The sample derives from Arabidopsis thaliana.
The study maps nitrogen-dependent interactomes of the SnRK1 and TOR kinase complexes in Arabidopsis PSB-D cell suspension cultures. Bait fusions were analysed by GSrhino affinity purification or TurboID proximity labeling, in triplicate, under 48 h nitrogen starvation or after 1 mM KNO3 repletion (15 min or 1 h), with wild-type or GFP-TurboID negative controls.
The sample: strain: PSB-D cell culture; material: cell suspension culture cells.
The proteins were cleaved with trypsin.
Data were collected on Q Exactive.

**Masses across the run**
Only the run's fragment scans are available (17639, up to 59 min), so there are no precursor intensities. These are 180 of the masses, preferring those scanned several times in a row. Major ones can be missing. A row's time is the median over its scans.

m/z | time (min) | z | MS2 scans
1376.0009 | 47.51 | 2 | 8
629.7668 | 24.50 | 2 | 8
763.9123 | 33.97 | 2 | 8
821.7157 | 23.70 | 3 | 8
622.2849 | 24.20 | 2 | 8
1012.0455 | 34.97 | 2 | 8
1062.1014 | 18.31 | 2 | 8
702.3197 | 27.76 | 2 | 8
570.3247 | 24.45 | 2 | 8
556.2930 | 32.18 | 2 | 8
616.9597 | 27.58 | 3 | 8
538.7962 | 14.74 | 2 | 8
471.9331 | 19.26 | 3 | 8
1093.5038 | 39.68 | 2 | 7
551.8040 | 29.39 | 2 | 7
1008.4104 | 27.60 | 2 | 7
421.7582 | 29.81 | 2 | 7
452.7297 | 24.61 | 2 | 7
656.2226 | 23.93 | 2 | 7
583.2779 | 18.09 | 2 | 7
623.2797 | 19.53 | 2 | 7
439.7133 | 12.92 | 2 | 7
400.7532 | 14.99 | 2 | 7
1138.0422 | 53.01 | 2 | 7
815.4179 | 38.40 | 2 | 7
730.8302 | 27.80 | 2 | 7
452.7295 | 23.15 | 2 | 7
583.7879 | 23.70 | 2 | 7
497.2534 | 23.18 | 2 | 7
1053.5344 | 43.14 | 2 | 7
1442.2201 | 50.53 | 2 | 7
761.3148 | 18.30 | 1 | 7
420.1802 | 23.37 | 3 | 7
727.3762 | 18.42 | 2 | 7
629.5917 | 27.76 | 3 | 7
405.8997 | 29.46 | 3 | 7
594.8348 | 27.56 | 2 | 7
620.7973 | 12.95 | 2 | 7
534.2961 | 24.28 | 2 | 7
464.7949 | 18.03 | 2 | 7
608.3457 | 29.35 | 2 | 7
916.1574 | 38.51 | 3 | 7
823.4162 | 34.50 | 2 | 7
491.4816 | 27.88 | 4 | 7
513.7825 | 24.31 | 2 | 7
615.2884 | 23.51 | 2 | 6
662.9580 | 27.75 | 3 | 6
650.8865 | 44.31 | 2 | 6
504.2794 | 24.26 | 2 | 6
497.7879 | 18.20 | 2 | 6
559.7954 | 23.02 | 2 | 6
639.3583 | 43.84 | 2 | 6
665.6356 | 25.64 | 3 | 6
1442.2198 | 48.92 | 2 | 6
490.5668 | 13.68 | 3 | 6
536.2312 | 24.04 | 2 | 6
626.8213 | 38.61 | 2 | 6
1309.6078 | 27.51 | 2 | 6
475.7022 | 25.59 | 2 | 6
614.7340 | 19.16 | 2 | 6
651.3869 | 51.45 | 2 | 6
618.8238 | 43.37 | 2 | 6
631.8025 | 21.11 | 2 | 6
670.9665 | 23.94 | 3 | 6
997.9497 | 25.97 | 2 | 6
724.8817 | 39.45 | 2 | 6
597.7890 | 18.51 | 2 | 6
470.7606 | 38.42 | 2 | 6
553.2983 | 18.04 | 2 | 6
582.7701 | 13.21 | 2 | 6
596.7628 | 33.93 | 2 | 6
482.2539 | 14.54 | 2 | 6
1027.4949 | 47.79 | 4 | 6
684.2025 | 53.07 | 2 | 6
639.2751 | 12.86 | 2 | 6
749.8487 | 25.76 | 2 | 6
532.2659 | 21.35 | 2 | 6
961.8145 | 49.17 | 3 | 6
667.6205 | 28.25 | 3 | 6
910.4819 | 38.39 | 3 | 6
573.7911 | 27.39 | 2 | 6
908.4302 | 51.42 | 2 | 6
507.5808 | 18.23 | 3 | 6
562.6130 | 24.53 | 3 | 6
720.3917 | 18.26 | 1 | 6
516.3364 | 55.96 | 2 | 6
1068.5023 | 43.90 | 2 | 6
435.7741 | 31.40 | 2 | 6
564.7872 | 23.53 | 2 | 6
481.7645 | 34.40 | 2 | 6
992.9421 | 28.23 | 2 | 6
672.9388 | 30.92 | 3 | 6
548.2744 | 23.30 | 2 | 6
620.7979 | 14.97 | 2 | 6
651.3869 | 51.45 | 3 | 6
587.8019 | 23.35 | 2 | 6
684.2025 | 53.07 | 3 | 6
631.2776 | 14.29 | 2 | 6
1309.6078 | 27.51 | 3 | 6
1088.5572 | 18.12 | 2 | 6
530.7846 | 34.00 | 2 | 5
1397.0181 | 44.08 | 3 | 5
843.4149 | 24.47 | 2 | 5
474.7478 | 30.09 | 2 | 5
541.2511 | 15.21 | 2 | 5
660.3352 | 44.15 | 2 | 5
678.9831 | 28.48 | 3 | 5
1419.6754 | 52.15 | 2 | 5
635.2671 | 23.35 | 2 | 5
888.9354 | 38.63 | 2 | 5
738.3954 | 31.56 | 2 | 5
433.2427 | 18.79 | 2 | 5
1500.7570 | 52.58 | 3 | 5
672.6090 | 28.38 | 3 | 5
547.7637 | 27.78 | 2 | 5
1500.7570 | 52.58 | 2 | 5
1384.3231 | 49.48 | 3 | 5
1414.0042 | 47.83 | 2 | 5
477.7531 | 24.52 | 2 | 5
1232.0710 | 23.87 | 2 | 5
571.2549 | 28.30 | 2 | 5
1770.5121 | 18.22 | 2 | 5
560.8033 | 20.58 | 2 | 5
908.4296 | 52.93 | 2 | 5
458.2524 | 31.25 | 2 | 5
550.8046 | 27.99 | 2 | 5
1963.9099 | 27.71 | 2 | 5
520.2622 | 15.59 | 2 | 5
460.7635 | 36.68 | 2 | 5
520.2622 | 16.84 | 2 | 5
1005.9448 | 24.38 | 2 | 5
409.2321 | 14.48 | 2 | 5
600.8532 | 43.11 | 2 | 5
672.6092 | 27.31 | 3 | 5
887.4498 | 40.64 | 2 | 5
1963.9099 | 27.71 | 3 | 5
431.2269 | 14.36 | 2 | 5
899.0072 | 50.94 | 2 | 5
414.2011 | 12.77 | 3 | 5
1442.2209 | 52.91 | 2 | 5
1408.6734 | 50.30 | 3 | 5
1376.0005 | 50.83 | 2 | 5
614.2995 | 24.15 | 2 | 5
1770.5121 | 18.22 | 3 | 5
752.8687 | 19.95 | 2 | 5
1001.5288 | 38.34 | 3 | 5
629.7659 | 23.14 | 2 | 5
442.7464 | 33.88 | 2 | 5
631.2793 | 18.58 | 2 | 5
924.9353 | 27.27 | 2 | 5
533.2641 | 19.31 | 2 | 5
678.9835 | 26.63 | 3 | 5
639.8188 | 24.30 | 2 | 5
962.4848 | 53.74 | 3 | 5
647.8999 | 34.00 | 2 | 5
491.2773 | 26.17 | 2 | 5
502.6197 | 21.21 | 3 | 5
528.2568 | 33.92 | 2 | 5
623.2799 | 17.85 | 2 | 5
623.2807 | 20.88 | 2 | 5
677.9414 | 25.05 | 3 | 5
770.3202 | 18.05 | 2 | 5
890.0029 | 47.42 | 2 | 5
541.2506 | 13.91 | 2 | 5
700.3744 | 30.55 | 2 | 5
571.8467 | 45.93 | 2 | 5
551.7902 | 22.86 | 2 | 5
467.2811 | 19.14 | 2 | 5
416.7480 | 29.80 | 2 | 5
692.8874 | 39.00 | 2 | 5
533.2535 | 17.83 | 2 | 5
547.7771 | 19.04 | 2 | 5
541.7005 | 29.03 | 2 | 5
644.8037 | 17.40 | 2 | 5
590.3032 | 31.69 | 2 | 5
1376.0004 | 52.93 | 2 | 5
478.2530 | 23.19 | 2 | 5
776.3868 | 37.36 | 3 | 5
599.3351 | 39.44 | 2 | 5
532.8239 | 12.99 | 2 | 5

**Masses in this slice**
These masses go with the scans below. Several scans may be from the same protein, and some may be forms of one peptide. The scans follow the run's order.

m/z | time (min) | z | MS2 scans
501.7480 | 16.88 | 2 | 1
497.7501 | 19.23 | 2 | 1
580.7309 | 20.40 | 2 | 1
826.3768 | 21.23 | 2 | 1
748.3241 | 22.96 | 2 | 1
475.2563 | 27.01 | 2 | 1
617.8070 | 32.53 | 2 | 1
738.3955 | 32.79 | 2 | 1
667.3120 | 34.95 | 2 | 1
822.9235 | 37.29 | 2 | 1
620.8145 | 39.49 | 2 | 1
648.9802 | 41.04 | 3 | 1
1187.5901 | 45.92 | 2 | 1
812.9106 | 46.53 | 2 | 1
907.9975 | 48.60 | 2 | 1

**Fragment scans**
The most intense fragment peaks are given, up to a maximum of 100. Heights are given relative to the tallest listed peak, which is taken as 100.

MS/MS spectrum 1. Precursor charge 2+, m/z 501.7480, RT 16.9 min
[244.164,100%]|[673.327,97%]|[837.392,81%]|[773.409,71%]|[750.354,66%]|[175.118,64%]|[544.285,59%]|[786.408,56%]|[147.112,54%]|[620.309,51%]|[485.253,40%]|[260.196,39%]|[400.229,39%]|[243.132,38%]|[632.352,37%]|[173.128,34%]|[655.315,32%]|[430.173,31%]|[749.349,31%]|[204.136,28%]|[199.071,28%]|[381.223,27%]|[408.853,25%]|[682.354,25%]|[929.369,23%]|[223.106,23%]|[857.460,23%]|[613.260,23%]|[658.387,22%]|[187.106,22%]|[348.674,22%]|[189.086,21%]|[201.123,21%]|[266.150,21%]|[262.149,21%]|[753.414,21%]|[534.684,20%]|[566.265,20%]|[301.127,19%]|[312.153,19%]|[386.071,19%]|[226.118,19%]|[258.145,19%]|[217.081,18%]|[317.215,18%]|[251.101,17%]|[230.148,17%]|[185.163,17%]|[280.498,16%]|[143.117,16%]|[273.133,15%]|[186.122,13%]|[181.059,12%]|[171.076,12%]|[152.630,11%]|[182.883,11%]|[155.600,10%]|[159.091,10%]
Best hit: ESLEYHPK - 99%
Source protein: Mitogen-activated protein kinase 16 (MPK16, Q8W4J2)
Fragment ions:
ion	m/z
y1	147.11
a2	189.09
b2-H2O	199.07
b2	217.08
y2	244.16
b3-H2O	312.15
y3	381.22
internal EYH	430.17
y4	544.29
y5-H2O	655.32
y5	673.33
y6	786.41

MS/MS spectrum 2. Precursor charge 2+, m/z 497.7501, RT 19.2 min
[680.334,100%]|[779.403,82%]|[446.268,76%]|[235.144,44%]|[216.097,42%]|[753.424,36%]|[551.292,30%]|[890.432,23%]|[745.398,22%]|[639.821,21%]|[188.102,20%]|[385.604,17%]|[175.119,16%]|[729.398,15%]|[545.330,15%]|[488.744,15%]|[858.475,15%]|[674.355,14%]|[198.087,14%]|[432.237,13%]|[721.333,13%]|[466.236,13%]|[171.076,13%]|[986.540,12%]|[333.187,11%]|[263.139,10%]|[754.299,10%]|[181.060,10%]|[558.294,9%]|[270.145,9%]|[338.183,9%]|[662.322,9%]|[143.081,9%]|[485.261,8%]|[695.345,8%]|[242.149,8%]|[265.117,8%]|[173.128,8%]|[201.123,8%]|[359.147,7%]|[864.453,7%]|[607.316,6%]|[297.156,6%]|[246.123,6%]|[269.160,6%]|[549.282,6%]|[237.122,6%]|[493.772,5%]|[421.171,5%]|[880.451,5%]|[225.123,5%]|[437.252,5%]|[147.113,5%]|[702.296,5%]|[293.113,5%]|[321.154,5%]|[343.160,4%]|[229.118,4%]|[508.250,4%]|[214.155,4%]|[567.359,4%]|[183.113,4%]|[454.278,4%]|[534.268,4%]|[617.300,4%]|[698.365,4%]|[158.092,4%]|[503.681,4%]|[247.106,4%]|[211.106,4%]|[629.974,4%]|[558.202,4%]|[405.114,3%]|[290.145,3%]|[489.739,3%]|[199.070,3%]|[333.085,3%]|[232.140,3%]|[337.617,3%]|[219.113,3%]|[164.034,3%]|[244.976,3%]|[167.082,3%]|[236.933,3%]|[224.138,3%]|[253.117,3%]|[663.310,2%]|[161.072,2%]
Best hit: NTVENVYR - 99%
Source protein: SIT4 phosphatase-associated family protein (C24_LOCUS9086, A0A5S9X1Z7)
Fragment ions:
ion	m/z
y1-NH3	158.09
y1	175.12
a2	188.10
b2-H2O	198.09
b2-NH3	199.07
b2	216.10
b3-H2O	297.16
y2-NH3	321.15
y2	338.18
internal VEN	343.16
y3	437.25
p-H2O²⁺	488.74
y4-NH3	534.27
y4	551.29
y5-H2O	662.32
y5-NH3	663.31
y5	680.33
y6	779.40
y7	880.45

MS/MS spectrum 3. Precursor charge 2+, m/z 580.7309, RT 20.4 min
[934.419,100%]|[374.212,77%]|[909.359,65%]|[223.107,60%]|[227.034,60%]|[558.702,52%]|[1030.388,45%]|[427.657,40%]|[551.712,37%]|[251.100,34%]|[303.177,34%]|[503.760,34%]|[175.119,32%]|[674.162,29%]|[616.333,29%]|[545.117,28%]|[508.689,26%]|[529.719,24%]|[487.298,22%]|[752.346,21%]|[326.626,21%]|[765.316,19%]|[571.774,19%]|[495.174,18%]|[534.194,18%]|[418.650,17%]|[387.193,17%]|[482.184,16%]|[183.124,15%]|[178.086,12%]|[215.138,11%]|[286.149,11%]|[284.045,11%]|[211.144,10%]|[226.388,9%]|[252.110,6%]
Best hit: no confident match

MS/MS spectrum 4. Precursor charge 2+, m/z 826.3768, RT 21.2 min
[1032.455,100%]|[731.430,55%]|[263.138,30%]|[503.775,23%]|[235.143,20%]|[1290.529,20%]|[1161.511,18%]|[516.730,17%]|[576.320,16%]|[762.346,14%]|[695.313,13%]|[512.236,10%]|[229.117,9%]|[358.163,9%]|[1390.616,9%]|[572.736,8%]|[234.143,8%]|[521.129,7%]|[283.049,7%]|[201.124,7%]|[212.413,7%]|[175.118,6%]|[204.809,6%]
Best hit: YVVEEPEDDADSKR - 90%
Source protein: SIT4 phosphatase-associated family protein (C24_LOCUS9086, A0A5S9X1Z7)
Fragment ions:
ion	m/z
y1	175.12
internal VE-CO	201.12
internal VE	229.12
a2	235.14
b2	263.14
y9²⁺	516.73
y10-NH3²⁺	572.74
y5	576.32
y12²⁺	695.31
y9	1032.46
y10	1161.51
y11	1290.53

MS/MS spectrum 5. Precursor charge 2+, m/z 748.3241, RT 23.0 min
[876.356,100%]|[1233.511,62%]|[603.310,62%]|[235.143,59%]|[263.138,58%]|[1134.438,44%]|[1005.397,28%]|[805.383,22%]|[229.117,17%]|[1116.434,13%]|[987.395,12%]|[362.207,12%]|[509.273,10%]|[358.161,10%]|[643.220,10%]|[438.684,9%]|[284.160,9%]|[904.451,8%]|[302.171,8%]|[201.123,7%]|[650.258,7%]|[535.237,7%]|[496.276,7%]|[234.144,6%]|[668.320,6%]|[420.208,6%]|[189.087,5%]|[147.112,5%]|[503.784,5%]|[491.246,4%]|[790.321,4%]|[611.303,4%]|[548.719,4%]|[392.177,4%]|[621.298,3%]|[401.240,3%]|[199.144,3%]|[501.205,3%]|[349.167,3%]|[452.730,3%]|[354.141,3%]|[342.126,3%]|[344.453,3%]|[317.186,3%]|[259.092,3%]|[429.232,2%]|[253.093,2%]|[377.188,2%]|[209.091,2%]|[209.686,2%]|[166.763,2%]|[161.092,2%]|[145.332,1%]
Compared with scan 4, this peptide measures about 156.11 Da lighter. Recurring here: scan 4's b2. Moved by the same mass, divided by the ion's charge: scan 4's y5 to 420.21 (y4 here), y9 to 876.36 (y8 here), y9²⁺ to 438.68 (y8²⁺ here), y10 to 1005.40 (y9 here), y11 to 1134.44 (y10 here).
Best hit: YVVEEPEDDADSK - 99%
Source protein: SIT4 phosphatase-associated family protein (C24_LOCUS9086, A0A5S9X1Z7)
Fragment ions:
ion	m/z
y1	147.11
internal VV	199.14
internal VE-CO	201.12
internal VE	229.12
y2	234.14
a2	235.14
internal EE	259.09
b2	263.14
internal PED	342.13
y3	349.17
internal VEE	358.16
b3	362.21
y4	420.21
y8²⁺	438.68
b4	491.25
y5	535.24
internal PEDDAD	643.22
y6	650.26
y8	876.36
y9-H2O	987.40
y9	1005.40
y10-H2O	1116.43
y10	1134.44
y11	1233.51

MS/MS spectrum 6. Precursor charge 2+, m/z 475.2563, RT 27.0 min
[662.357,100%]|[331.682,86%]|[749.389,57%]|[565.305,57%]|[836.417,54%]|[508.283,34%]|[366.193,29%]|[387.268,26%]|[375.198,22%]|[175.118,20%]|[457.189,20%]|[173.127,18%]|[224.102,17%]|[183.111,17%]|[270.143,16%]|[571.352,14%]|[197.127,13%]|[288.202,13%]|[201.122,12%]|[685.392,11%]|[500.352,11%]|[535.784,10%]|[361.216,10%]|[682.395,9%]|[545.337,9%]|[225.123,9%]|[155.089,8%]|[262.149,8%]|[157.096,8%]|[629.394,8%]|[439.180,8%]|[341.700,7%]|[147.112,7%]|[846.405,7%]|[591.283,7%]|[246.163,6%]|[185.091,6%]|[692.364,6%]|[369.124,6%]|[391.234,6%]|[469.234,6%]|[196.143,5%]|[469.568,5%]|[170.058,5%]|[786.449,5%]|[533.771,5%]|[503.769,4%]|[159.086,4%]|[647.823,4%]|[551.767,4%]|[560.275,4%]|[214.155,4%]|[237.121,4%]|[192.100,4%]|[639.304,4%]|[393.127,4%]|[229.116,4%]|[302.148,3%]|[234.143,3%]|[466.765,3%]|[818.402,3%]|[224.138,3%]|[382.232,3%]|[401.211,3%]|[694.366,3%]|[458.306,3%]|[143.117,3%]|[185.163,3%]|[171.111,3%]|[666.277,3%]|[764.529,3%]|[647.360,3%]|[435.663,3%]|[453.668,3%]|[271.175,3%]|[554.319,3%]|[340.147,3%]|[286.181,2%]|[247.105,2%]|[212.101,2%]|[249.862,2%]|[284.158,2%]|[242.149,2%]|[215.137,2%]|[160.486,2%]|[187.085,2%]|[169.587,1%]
Best hit: LSSPGFVSR - 99%
Source protein: SIT4 phosphatase-associated family protein (C24_LOCUS9086, A0A5S9X1Z7)
Fragment ions:
ion	m/z
internal SP-CO	157.10
a2	173.13
y1	175.12
b2-H2O	183.11
internal SP	185.09
b2	201.12
y2	262.15
b3-H2O	270.14
internal PGF	302.15
y6²⁺	331.68
y3	361.22
y7-H2O²⁺	366.19
y7²⁺	375.20
y4	508.28
y5	565.31
y6	662.36
y7	749.39
y8-H2O	818.40
y8	836.42

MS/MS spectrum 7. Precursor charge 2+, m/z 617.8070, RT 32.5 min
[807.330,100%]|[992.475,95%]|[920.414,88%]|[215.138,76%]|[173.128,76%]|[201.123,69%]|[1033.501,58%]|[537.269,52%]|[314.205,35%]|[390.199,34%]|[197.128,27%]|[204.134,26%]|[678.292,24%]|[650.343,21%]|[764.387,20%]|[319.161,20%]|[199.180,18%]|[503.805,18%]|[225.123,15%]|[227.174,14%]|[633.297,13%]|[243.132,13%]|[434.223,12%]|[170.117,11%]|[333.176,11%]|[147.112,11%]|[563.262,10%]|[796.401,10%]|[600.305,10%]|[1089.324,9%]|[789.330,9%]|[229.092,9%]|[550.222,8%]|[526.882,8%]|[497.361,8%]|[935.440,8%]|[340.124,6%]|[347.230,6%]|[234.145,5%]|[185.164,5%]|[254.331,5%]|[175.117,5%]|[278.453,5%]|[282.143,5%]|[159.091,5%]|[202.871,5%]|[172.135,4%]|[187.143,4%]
Best hit: EIGGNNIFADGK - 99%
Source protein: N-lysine methyltransferase (At1g78150, F4IA48)
Fragment ions:
ion	m/z
y1	147.11
y2	204.13
a2	215.14
b2-H2O	225.12
internal GGN	229.09
b2	243.13
b3-H2O	282.14
y3	319.16
y4	390.20
y5	537.27
y6	650.34
y7	764.39
y9	935.44
y10	992.48

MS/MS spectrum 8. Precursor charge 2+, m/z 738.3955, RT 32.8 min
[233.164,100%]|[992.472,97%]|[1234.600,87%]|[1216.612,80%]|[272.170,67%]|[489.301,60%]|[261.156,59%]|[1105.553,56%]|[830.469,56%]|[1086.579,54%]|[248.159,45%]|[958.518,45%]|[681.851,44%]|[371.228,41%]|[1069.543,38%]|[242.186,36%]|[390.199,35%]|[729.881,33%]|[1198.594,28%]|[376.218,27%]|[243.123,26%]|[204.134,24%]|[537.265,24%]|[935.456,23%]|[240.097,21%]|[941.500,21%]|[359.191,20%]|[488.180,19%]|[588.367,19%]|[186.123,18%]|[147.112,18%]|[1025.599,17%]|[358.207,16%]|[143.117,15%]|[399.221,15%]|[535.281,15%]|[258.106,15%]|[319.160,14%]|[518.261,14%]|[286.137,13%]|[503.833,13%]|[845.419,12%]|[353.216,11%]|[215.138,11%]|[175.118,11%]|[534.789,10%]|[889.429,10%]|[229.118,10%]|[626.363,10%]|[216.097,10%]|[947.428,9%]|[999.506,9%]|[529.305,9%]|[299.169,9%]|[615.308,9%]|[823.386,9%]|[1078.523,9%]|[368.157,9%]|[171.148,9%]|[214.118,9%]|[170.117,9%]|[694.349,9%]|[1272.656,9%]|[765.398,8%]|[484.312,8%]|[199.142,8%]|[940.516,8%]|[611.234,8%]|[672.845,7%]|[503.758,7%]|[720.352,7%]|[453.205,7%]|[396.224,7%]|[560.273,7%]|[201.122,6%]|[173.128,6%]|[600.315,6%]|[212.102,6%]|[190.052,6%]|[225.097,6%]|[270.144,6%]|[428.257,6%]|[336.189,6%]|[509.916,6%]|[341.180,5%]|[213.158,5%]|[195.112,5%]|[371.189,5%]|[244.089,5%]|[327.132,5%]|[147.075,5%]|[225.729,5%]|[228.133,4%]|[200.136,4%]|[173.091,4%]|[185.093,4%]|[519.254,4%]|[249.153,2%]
Relative to scan 7, the neutral mass is about 241.18 Da heavier. Recurring here: that scan's y1, y2, y3, y4, y5, y9 and y10. Moved by the same mass: scan 7's b2 to 484.31 (b4 here).
Best hit: LKEIGGNNIFADGK - 99%
Source protein: N-lysine methyltransferase (At1g78150, F4IA48)
Fragment ions:
ion	m/z
y1	147.11
y2-H2O	186.12
y2	204.13
internal IGG	228.13
b2	242.19
y3	319.16
b3-H2O	353.22
b3	371.23
y4	390.20
b4	484.31
y5-H2O	519.25
b10-H2O²⁺	534.79
b10-NH3²⁺	535.28
y5	537.27
y13-H2O²⁺	672.85
y13²⁺	681.85
p-NH3²⁺	729.88
y9	935.46
y10	992.47
y11	1105.55
y12	1234.60
b12	1272.66

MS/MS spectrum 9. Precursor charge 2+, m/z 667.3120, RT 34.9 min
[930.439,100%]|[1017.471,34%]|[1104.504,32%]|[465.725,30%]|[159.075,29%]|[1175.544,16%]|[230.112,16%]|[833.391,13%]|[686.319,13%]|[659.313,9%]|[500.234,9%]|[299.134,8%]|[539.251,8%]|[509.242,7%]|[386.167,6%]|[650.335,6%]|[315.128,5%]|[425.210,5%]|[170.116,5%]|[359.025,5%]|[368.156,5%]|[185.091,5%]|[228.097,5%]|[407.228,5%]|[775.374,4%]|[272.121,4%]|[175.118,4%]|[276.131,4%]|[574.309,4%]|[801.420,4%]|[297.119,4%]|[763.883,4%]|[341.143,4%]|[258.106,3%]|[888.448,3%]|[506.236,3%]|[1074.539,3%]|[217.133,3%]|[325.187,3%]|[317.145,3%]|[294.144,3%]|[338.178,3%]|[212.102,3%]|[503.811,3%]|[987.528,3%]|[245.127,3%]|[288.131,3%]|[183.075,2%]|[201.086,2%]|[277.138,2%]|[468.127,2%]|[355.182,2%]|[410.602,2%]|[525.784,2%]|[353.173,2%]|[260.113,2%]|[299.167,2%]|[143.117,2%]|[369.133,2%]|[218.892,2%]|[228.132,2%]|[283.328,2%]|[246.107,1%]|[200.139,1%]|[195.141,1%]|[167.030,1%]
Best hit: SAASSPFFNSYR - 99%
Source protein: SIT4 phosphatase-associated family protein (C24_LOCUS9086, A0A5S9X1Z7)
Fragment ions:
ion	m/z
b2	159.08
y1	175.12
internal SP	185.09
b3-H2O	212.10
internal PF-CO	217.13
internal ASS-H2O	228.10
b3	230.11
internal PF	245.13
internal ASS	246.11
internal SSP	272.12
b4-H2O	299.13
b4	317.15
y2	338.18
b5-H2O	386.17
y3	425.21
y7²⁺	465.73
y8-H2O²⁺	500.23
internal PFFN	506.24
y8²⁺	509.24
y4	539.25
y5	686.32
y6	833.39
y7	930.44
y8	1017.47
y9	1104.50
y10	1175.54

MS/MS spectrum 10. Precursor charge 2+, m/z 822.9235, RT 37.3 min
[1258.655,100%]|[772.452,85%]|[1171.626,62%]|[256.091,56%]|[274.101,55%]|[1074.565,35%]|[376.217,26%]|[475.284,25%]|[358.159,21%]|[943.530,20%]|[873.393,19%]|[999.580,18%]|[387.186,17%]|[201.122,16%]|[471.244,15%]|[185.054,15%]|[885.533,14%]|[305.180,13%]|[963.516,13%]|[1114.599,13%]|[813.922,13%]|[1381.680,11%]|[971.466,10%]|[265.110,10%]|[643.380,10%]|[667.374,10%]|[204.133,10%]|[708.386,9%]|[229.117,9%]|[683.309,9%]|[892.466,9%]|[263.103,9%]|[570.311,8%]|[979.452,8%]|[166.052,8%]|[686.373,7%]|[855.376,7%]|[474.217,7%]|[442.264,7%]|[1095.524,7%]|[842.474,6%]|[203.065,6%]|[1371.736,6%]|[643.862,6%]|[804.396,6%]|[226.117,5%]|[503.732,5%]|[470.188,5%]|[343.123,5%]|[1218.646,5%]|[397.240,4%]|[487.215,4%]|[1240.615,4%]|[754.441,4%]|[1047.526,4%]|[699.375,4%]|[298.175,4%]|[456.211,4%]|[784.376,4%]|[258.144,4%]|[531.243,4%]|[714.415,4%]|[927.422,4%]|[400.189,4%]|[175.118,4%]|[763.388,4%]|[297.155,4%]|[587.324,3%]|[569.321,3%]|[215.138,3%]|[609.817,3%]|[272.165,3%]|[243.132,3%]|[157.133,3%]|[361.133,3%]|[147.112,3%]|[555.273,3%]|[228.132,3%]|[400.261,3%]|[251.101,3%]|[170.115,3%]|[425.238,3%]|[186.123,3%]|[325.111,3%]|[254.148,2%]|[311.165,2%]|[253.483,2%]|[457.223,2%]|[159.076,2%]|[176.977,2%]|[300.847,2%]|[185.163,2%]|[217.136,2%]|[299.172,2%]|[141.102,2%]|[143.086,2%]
Best hit: DSALSGDNLPTVVATGK - 99%
Source protein: SIT4 phosphatase-associated family protein (C24_LOCUS9086, A0A5S9X1Z7)
Fragment ions:
ion	m/z
y1	147.11
internal SA	159.08
b2-H2O	185.05
y2-H2O	186.12
internal LS	201.12
b2	203.07
y2	204.13
internal NL	228.13
b3-H2O	256.09
internal LSG	258.14
b3	274.10
internal PTV	298.18
y3	305.18
y4	376.22
b4	387.19
internal PTVV	397.24
b5-H2O	456.21
b5	474.22
y5	475.28
b6	531.24
y14²⁺	686.37
y8-H2O	754.44
y8	772.45
p-H2O²⁺	813.92
b9-H2O	855.38
b9	873.39
y9	885.53
y10	999.58
y11	1114.60
y12	1171.63
y13	1258.66
y14	1371.74
Probable co-eluting peptide: DIELVMTQAGVSKPR, charge 2, m/z 822.44; its peaks: y1 175.12, b2 229.12, b3 358.16, y3 400.26, b4 471.24, b5 570.31, y6 643.38, y8 842.47, y9 943.53, y10 1074.57

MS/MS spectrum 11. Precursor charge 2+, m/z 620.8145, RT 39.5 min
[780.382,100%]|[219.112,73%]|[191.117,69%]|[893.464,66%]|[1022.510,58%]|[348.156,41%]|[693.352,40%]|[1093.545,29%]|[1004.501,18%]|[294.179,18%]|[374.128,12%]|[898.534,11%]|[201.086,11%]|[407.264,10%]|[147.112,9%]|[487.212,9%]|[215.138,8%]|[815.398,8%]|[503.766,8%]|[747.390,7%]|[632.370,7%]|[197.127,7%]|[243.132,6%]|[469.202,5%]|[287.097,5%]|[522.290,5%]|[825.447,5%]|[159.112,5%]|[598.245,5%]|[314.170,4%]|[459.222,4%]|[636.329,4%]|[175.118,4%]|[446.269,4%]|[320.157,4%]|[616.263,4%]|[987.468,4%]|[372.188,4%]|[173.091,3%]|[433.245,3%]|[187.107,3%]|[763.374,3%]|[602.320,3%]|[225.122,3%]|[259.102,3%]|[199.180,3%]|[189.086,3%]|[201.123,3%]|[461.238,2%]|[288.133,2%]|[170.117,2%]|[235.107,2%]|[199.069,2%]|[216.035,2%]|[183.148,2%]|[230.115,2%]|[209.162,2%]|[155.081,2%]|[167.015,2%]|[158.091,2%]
Best hit: FAELSGNDIFK - 99%
Source protein: N-lysine methyltransferase (At1g78150, F4IA48)
Fragment ions:
ion	m/z
y1	147.11
internal AE-CO	173.09
a2	191.12
internal AE	201.09
internal LS	201.12
internal EL-CO	215.14
b2	219.11
internal EL-H2O	225.12
internal EL	243.13
internal SGN	259.10
internal GND	287.10
y2	294.18
internal AEL	314.17
a3	320.16
b3	348.16
internal LSGN	372.19
internal SGND	374.13
y3	407.26
a4	433.25
b4	461.24
y4	522.29
y5	636.33
y6	693.35
y7	780.38
y8	893.46
y9-H2O	1004.50
y9	1022.51
y10	1093.55

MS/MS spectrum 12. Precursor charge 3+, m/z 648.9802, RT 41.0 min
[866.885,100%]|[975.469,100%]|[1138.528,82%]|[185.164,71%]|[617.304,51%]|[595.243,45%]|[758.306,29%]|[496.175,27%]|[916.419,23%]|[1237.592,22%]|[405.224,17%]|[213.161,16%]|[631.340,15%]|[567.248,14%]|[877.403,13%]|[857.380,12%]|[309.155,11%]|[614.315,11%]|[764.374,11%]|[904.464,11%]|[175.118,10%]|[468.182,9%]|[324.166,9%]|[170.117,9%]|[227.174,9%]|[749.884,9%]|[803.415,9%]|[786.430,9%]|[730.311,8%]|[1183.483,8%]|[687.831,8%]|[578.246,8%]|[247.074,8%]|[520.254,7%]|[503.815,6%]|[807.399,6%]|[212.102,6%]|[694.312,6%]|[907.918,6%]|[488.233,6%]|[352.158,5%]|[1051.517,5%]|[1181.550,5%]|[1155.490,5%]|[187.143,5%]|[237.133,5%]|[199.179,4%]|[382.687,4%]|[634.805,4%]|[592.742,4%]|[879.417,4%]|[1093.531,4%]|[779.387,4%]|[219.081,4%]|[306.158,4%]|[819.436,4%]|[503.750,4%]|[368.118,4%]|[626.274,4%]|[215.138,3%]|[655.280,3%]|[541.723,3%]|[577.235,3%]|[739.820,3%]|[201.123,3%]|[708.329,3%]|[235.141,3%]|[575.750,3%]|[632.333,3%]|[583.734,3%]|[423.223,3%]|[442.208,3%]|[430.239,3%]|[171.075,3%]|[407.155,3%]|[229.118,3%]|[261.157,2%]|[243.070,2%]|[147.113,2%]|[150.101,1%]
Best hit: LVGADDHVYPNFPDVMR - 99%
Source protein: SIT4 phosphatase-associated family protein (C24_LOCUS9086, A0A5S9X1Z7)
Fragment ions:
ion	m/z
y1	175.12
a2	185.16
internal PN	212.10
b2	213.16
internal HV	237.13
y2	306.16
y5²⁺	309.16
internal DHV	352.16
internal DDH	368.12
y6²⁺	382.69
y3	405.22
y8²⁺	488.23
y4	520.25
y5	617.30
y11²⁺	687.83
b7	708.33
y6	764.37
b8	807.40
y15²⁺	866.89
b16-NH3²⁺	877.40
y16-NH3²⁺	907.92
y16²⁺	916.42
y8	975.47
y9	1138.53
b11	1181.55
y10	1237.59

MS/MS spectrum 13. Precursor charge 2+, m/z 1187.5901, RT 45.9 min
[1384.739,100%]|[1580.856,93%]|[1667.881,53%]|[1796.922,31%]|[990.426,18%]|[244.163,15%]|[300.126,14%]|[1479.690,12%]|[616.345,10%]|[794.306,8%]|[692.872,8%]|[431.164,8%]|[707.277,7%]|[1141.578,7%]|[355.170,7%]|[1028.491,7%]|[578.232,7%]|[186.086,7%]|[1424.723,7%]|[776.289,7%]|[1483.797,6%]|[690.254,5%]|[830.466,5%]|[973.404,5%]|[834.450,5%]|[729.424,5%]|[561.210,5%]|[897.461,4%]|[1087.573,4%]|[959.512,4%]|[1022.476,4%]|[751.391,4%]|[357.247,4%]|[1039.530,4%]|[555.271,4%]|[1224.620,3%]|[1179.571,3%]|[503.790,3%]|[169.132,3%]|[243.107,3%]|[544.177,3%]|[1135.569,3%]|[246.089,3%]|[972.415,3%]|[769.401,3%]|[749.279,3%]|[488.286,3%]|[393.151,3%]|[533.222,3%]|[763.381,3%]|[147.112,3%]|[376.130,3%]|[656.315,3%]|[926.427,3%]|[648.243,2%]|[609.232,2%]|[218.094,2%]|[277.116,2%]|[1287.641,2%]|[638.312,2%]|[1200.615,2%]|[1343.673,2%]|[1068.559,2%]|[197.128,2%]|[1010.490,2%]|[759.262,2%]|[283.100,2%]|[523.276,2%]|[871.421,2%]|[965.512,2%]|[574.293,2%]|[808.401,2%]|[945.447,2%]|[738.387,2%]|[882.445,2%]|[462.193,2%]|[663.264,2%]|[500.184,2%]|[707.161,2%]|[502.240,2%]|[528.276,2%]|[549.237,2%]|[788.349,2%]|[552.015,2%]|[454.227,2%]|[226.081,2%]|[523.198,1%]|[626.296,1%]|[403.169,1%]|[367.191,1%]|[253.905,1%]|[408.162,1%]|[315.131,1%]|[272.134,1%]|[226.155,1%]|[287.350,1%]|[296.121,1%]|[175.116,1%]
Best hit: GQNMFESPVPVTQETIGAMLPK - 99%
Source protein: SIT4 phosphatase-associated family protein (C24_LOCUS9086, A0A5S9X1Z7)
Fragment ions:
ion	m/z
y1	147.11
internal PV-CO	169.13
b2	186.09
internal PV	197.13
internal NM-CO	218.09
internal QN	243.11
y2	244.16
internal NM	246.09
a3	272.13
internal FE	277.12
b3-NH3	283.10
b3	300.13
y3	357.25
a4	403.17
b4	431.16
y4	488.29
internal PVTQE	555.27
b5-NH3	561.21
b5	578.23
y6	616.35
internal PVTQET	656.32
b6-NH3	690.25
y13²⁺	692.87
b6	707.28
y7	729.42
b7-H2O	776.29
b7	794.31
y8	830.47
y16²⁺	834.45
y9	959.51
b9-H2O	972.42
b9-NH3	973.40
b9	990.43
y10	1087.57
y13	1384.74
y14	1483.80
y15	1580.86
y16	1667.88
y17	1796.92

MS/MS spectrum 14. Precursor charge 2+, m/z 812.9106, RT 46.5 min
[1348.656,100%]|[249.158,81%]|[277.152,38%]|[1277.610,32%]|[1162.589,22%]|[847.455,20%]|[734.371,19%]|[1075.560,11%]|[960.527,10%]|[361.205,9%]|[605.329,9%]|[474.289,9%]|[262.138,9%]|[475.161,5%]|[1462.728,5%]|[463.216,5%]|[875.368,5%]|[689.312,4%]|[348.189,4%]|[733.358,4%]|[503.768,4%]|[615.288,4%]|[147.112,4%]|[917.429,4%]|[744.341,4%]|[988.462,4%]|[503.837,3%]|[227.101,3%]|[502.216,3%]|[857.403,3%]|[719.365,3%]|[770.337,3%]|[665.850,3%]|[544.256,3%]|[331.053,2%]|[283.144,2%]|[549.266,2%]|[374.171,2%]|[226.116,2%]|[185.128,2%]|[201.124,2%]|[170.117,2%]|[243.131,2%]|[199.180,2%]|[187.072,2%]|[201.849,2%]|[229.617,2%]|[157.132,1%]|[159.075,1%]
Best hit: YLADSDLLEMIVDK - 99%
Source protein: SIT4 phosphatase-associated family protein (C24_LOCUS9086, A0A5S9X1Z7)
Fragment ions:
ion	m/z
y1	147.11
internal LA-CO	157.13
internal AD-CO	159.08
internal LA	185.13
internal AD	187.07
internal LE	243.13
a2	249.16
y2	262.14
b2	277.15
b3	348.19
y3	361.21
internal LEM	374.17
b4	463.22
y4	474.29
y5	605.33
y6	734.37
y7	847.46
y8	960.53
y9	1075.56
y10	1162.59
y11	1277.61
y12	1348.66

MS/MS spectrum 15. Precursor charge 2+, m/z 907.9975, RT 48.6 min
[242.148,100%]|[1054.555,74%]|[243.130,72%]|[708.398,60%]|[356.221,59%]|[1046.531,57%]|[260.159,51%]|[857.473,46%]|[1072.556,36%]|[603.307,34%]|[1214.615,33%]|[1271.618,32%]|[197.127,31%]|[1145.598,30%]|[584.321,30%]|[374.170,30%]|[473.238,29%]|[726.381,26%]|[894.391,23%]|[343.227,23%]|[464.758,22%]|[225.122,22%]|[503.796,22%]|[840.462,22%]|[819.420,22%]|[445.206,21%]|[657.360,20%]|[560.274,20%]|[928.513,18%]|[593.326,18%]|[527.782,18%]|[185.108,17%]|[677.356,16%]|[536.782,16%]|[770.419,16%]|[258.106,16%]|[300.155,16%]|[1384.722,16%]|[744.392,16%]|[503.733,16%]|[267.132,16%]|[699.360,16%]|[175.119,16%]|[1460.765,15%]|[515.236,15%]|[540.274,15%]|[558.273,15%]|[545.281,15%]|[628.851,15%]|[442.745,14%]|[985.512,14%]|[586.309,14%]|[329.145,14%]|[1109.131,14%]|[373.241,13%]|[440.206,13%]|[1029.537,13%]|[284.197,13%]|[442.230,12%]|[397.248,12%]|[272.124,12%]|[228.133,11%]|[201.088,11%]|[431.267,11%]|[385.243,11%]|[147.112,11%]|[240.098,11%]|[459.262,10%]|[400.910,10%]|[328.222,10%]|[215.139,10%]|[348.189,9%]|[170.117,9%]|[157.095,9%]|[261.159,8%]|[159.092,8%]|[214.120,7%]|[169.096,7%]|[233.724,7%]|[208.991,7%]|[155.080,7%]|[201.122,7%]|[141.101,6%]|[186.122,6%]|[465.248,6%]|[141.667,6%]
Best hit: APFEVLSLAGSIADALQI - 99%
Source protein: Ribose-phosphate pyrophosphokinase 4 (PRS4, Q680A5)
Fragment ions:
ion	m/z
a2	141.10
b2	169.10
y2-H2O	242.15
y2-NH3	243.13
internal ADA	258.11
y2	260.16
internal IAD	300.16
y3-NH3	356.22
y3	373.24
internal PFE	374.17
internal LSLA	385.24
b4	445.21
internal PFEV	473.24
b6	657.36
b7-H2O	726.38
b7	744.39
b8	857.47
b9	928.51
b10	985.51
b11-H2O	1054.56
b11	1072.56

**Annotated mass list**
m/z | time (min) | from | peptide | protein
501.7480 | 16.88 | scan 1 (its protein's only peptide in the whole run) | ESLEYHPK | MPK16 (rests on one peptide)
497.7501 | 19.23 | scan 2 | NTVENVYR | SIT4 phosphatase-associated family protein (A0A5S9X1Z7)
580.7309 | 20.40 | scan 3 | unknown | -
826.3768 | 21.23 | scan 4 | YVVEEPEDDADSKR | SIT4 phosphatase-associated family protein (A0A5S9X1Z7)
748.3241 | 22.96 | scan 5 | YVVEEPEDDADSK | SIT4 phosphatase-associated family protein (A0A5S9X1Z7)
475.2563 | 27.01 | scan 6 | LSSPGFVSR | SIT4 phosphatase-associated family protein (A0A5S9X1Z7)
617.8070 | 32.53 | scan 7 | EIGGNNIFADGK | N-lysine methyltransferase (F4IA48)
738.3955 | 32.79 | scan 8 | LKEIGGNNIFADGK | N-lysine methyltransferase (F4IA48)
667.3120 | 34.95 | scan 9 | SAASSPFFNSYR | SIT4 phosphatase-associated family protein (A0A5S9X1Z7)
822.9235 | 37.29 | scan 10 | DSALSGDNLPTVVATGK | SIT4 phosphatase-associated family protein (A0A5S9X1Z7)
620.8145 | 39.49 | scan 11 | FAELSGNDIFK | N-lysine methyltransferase (F4IA48)
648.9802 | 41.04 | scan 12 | LVGADDHVYPNFPDVMR | SIT4 phosphatase-associated family protein (A0A5S9X1Z7)
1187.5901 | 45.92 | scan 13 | GQNMFESPVPVTQETIGAMLPK | SIT4 phosphatase-associated family protein (A0A5S9X1Z7)
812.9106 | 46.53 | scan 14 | YLADSDLLEMIVDK | SIT4 phosphatase-associated family protein (A0A5S9X1Z7)
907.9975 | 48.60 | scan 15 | APFEVLSLAGSIADALQI | PRS4

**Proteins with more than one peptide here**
- Scans 2, 4, 5, 6, 9, 10, 12, 13 and 14: 9 peptides of SIT4 phosphatase-associated family protein (C24_LOCUS9086, A0A5S9X1Z7). These scans cover residues 61-74, 170-200, 232-240, 271-304, 419-435 and 485-492 of its 788 residues.
- Scans 7, 8 and 11: 3 peptides of N-lysine methyltransferase (At1g78150, F4IA48). These scans cover residues 240-250 and 267-280 of its 303 residues.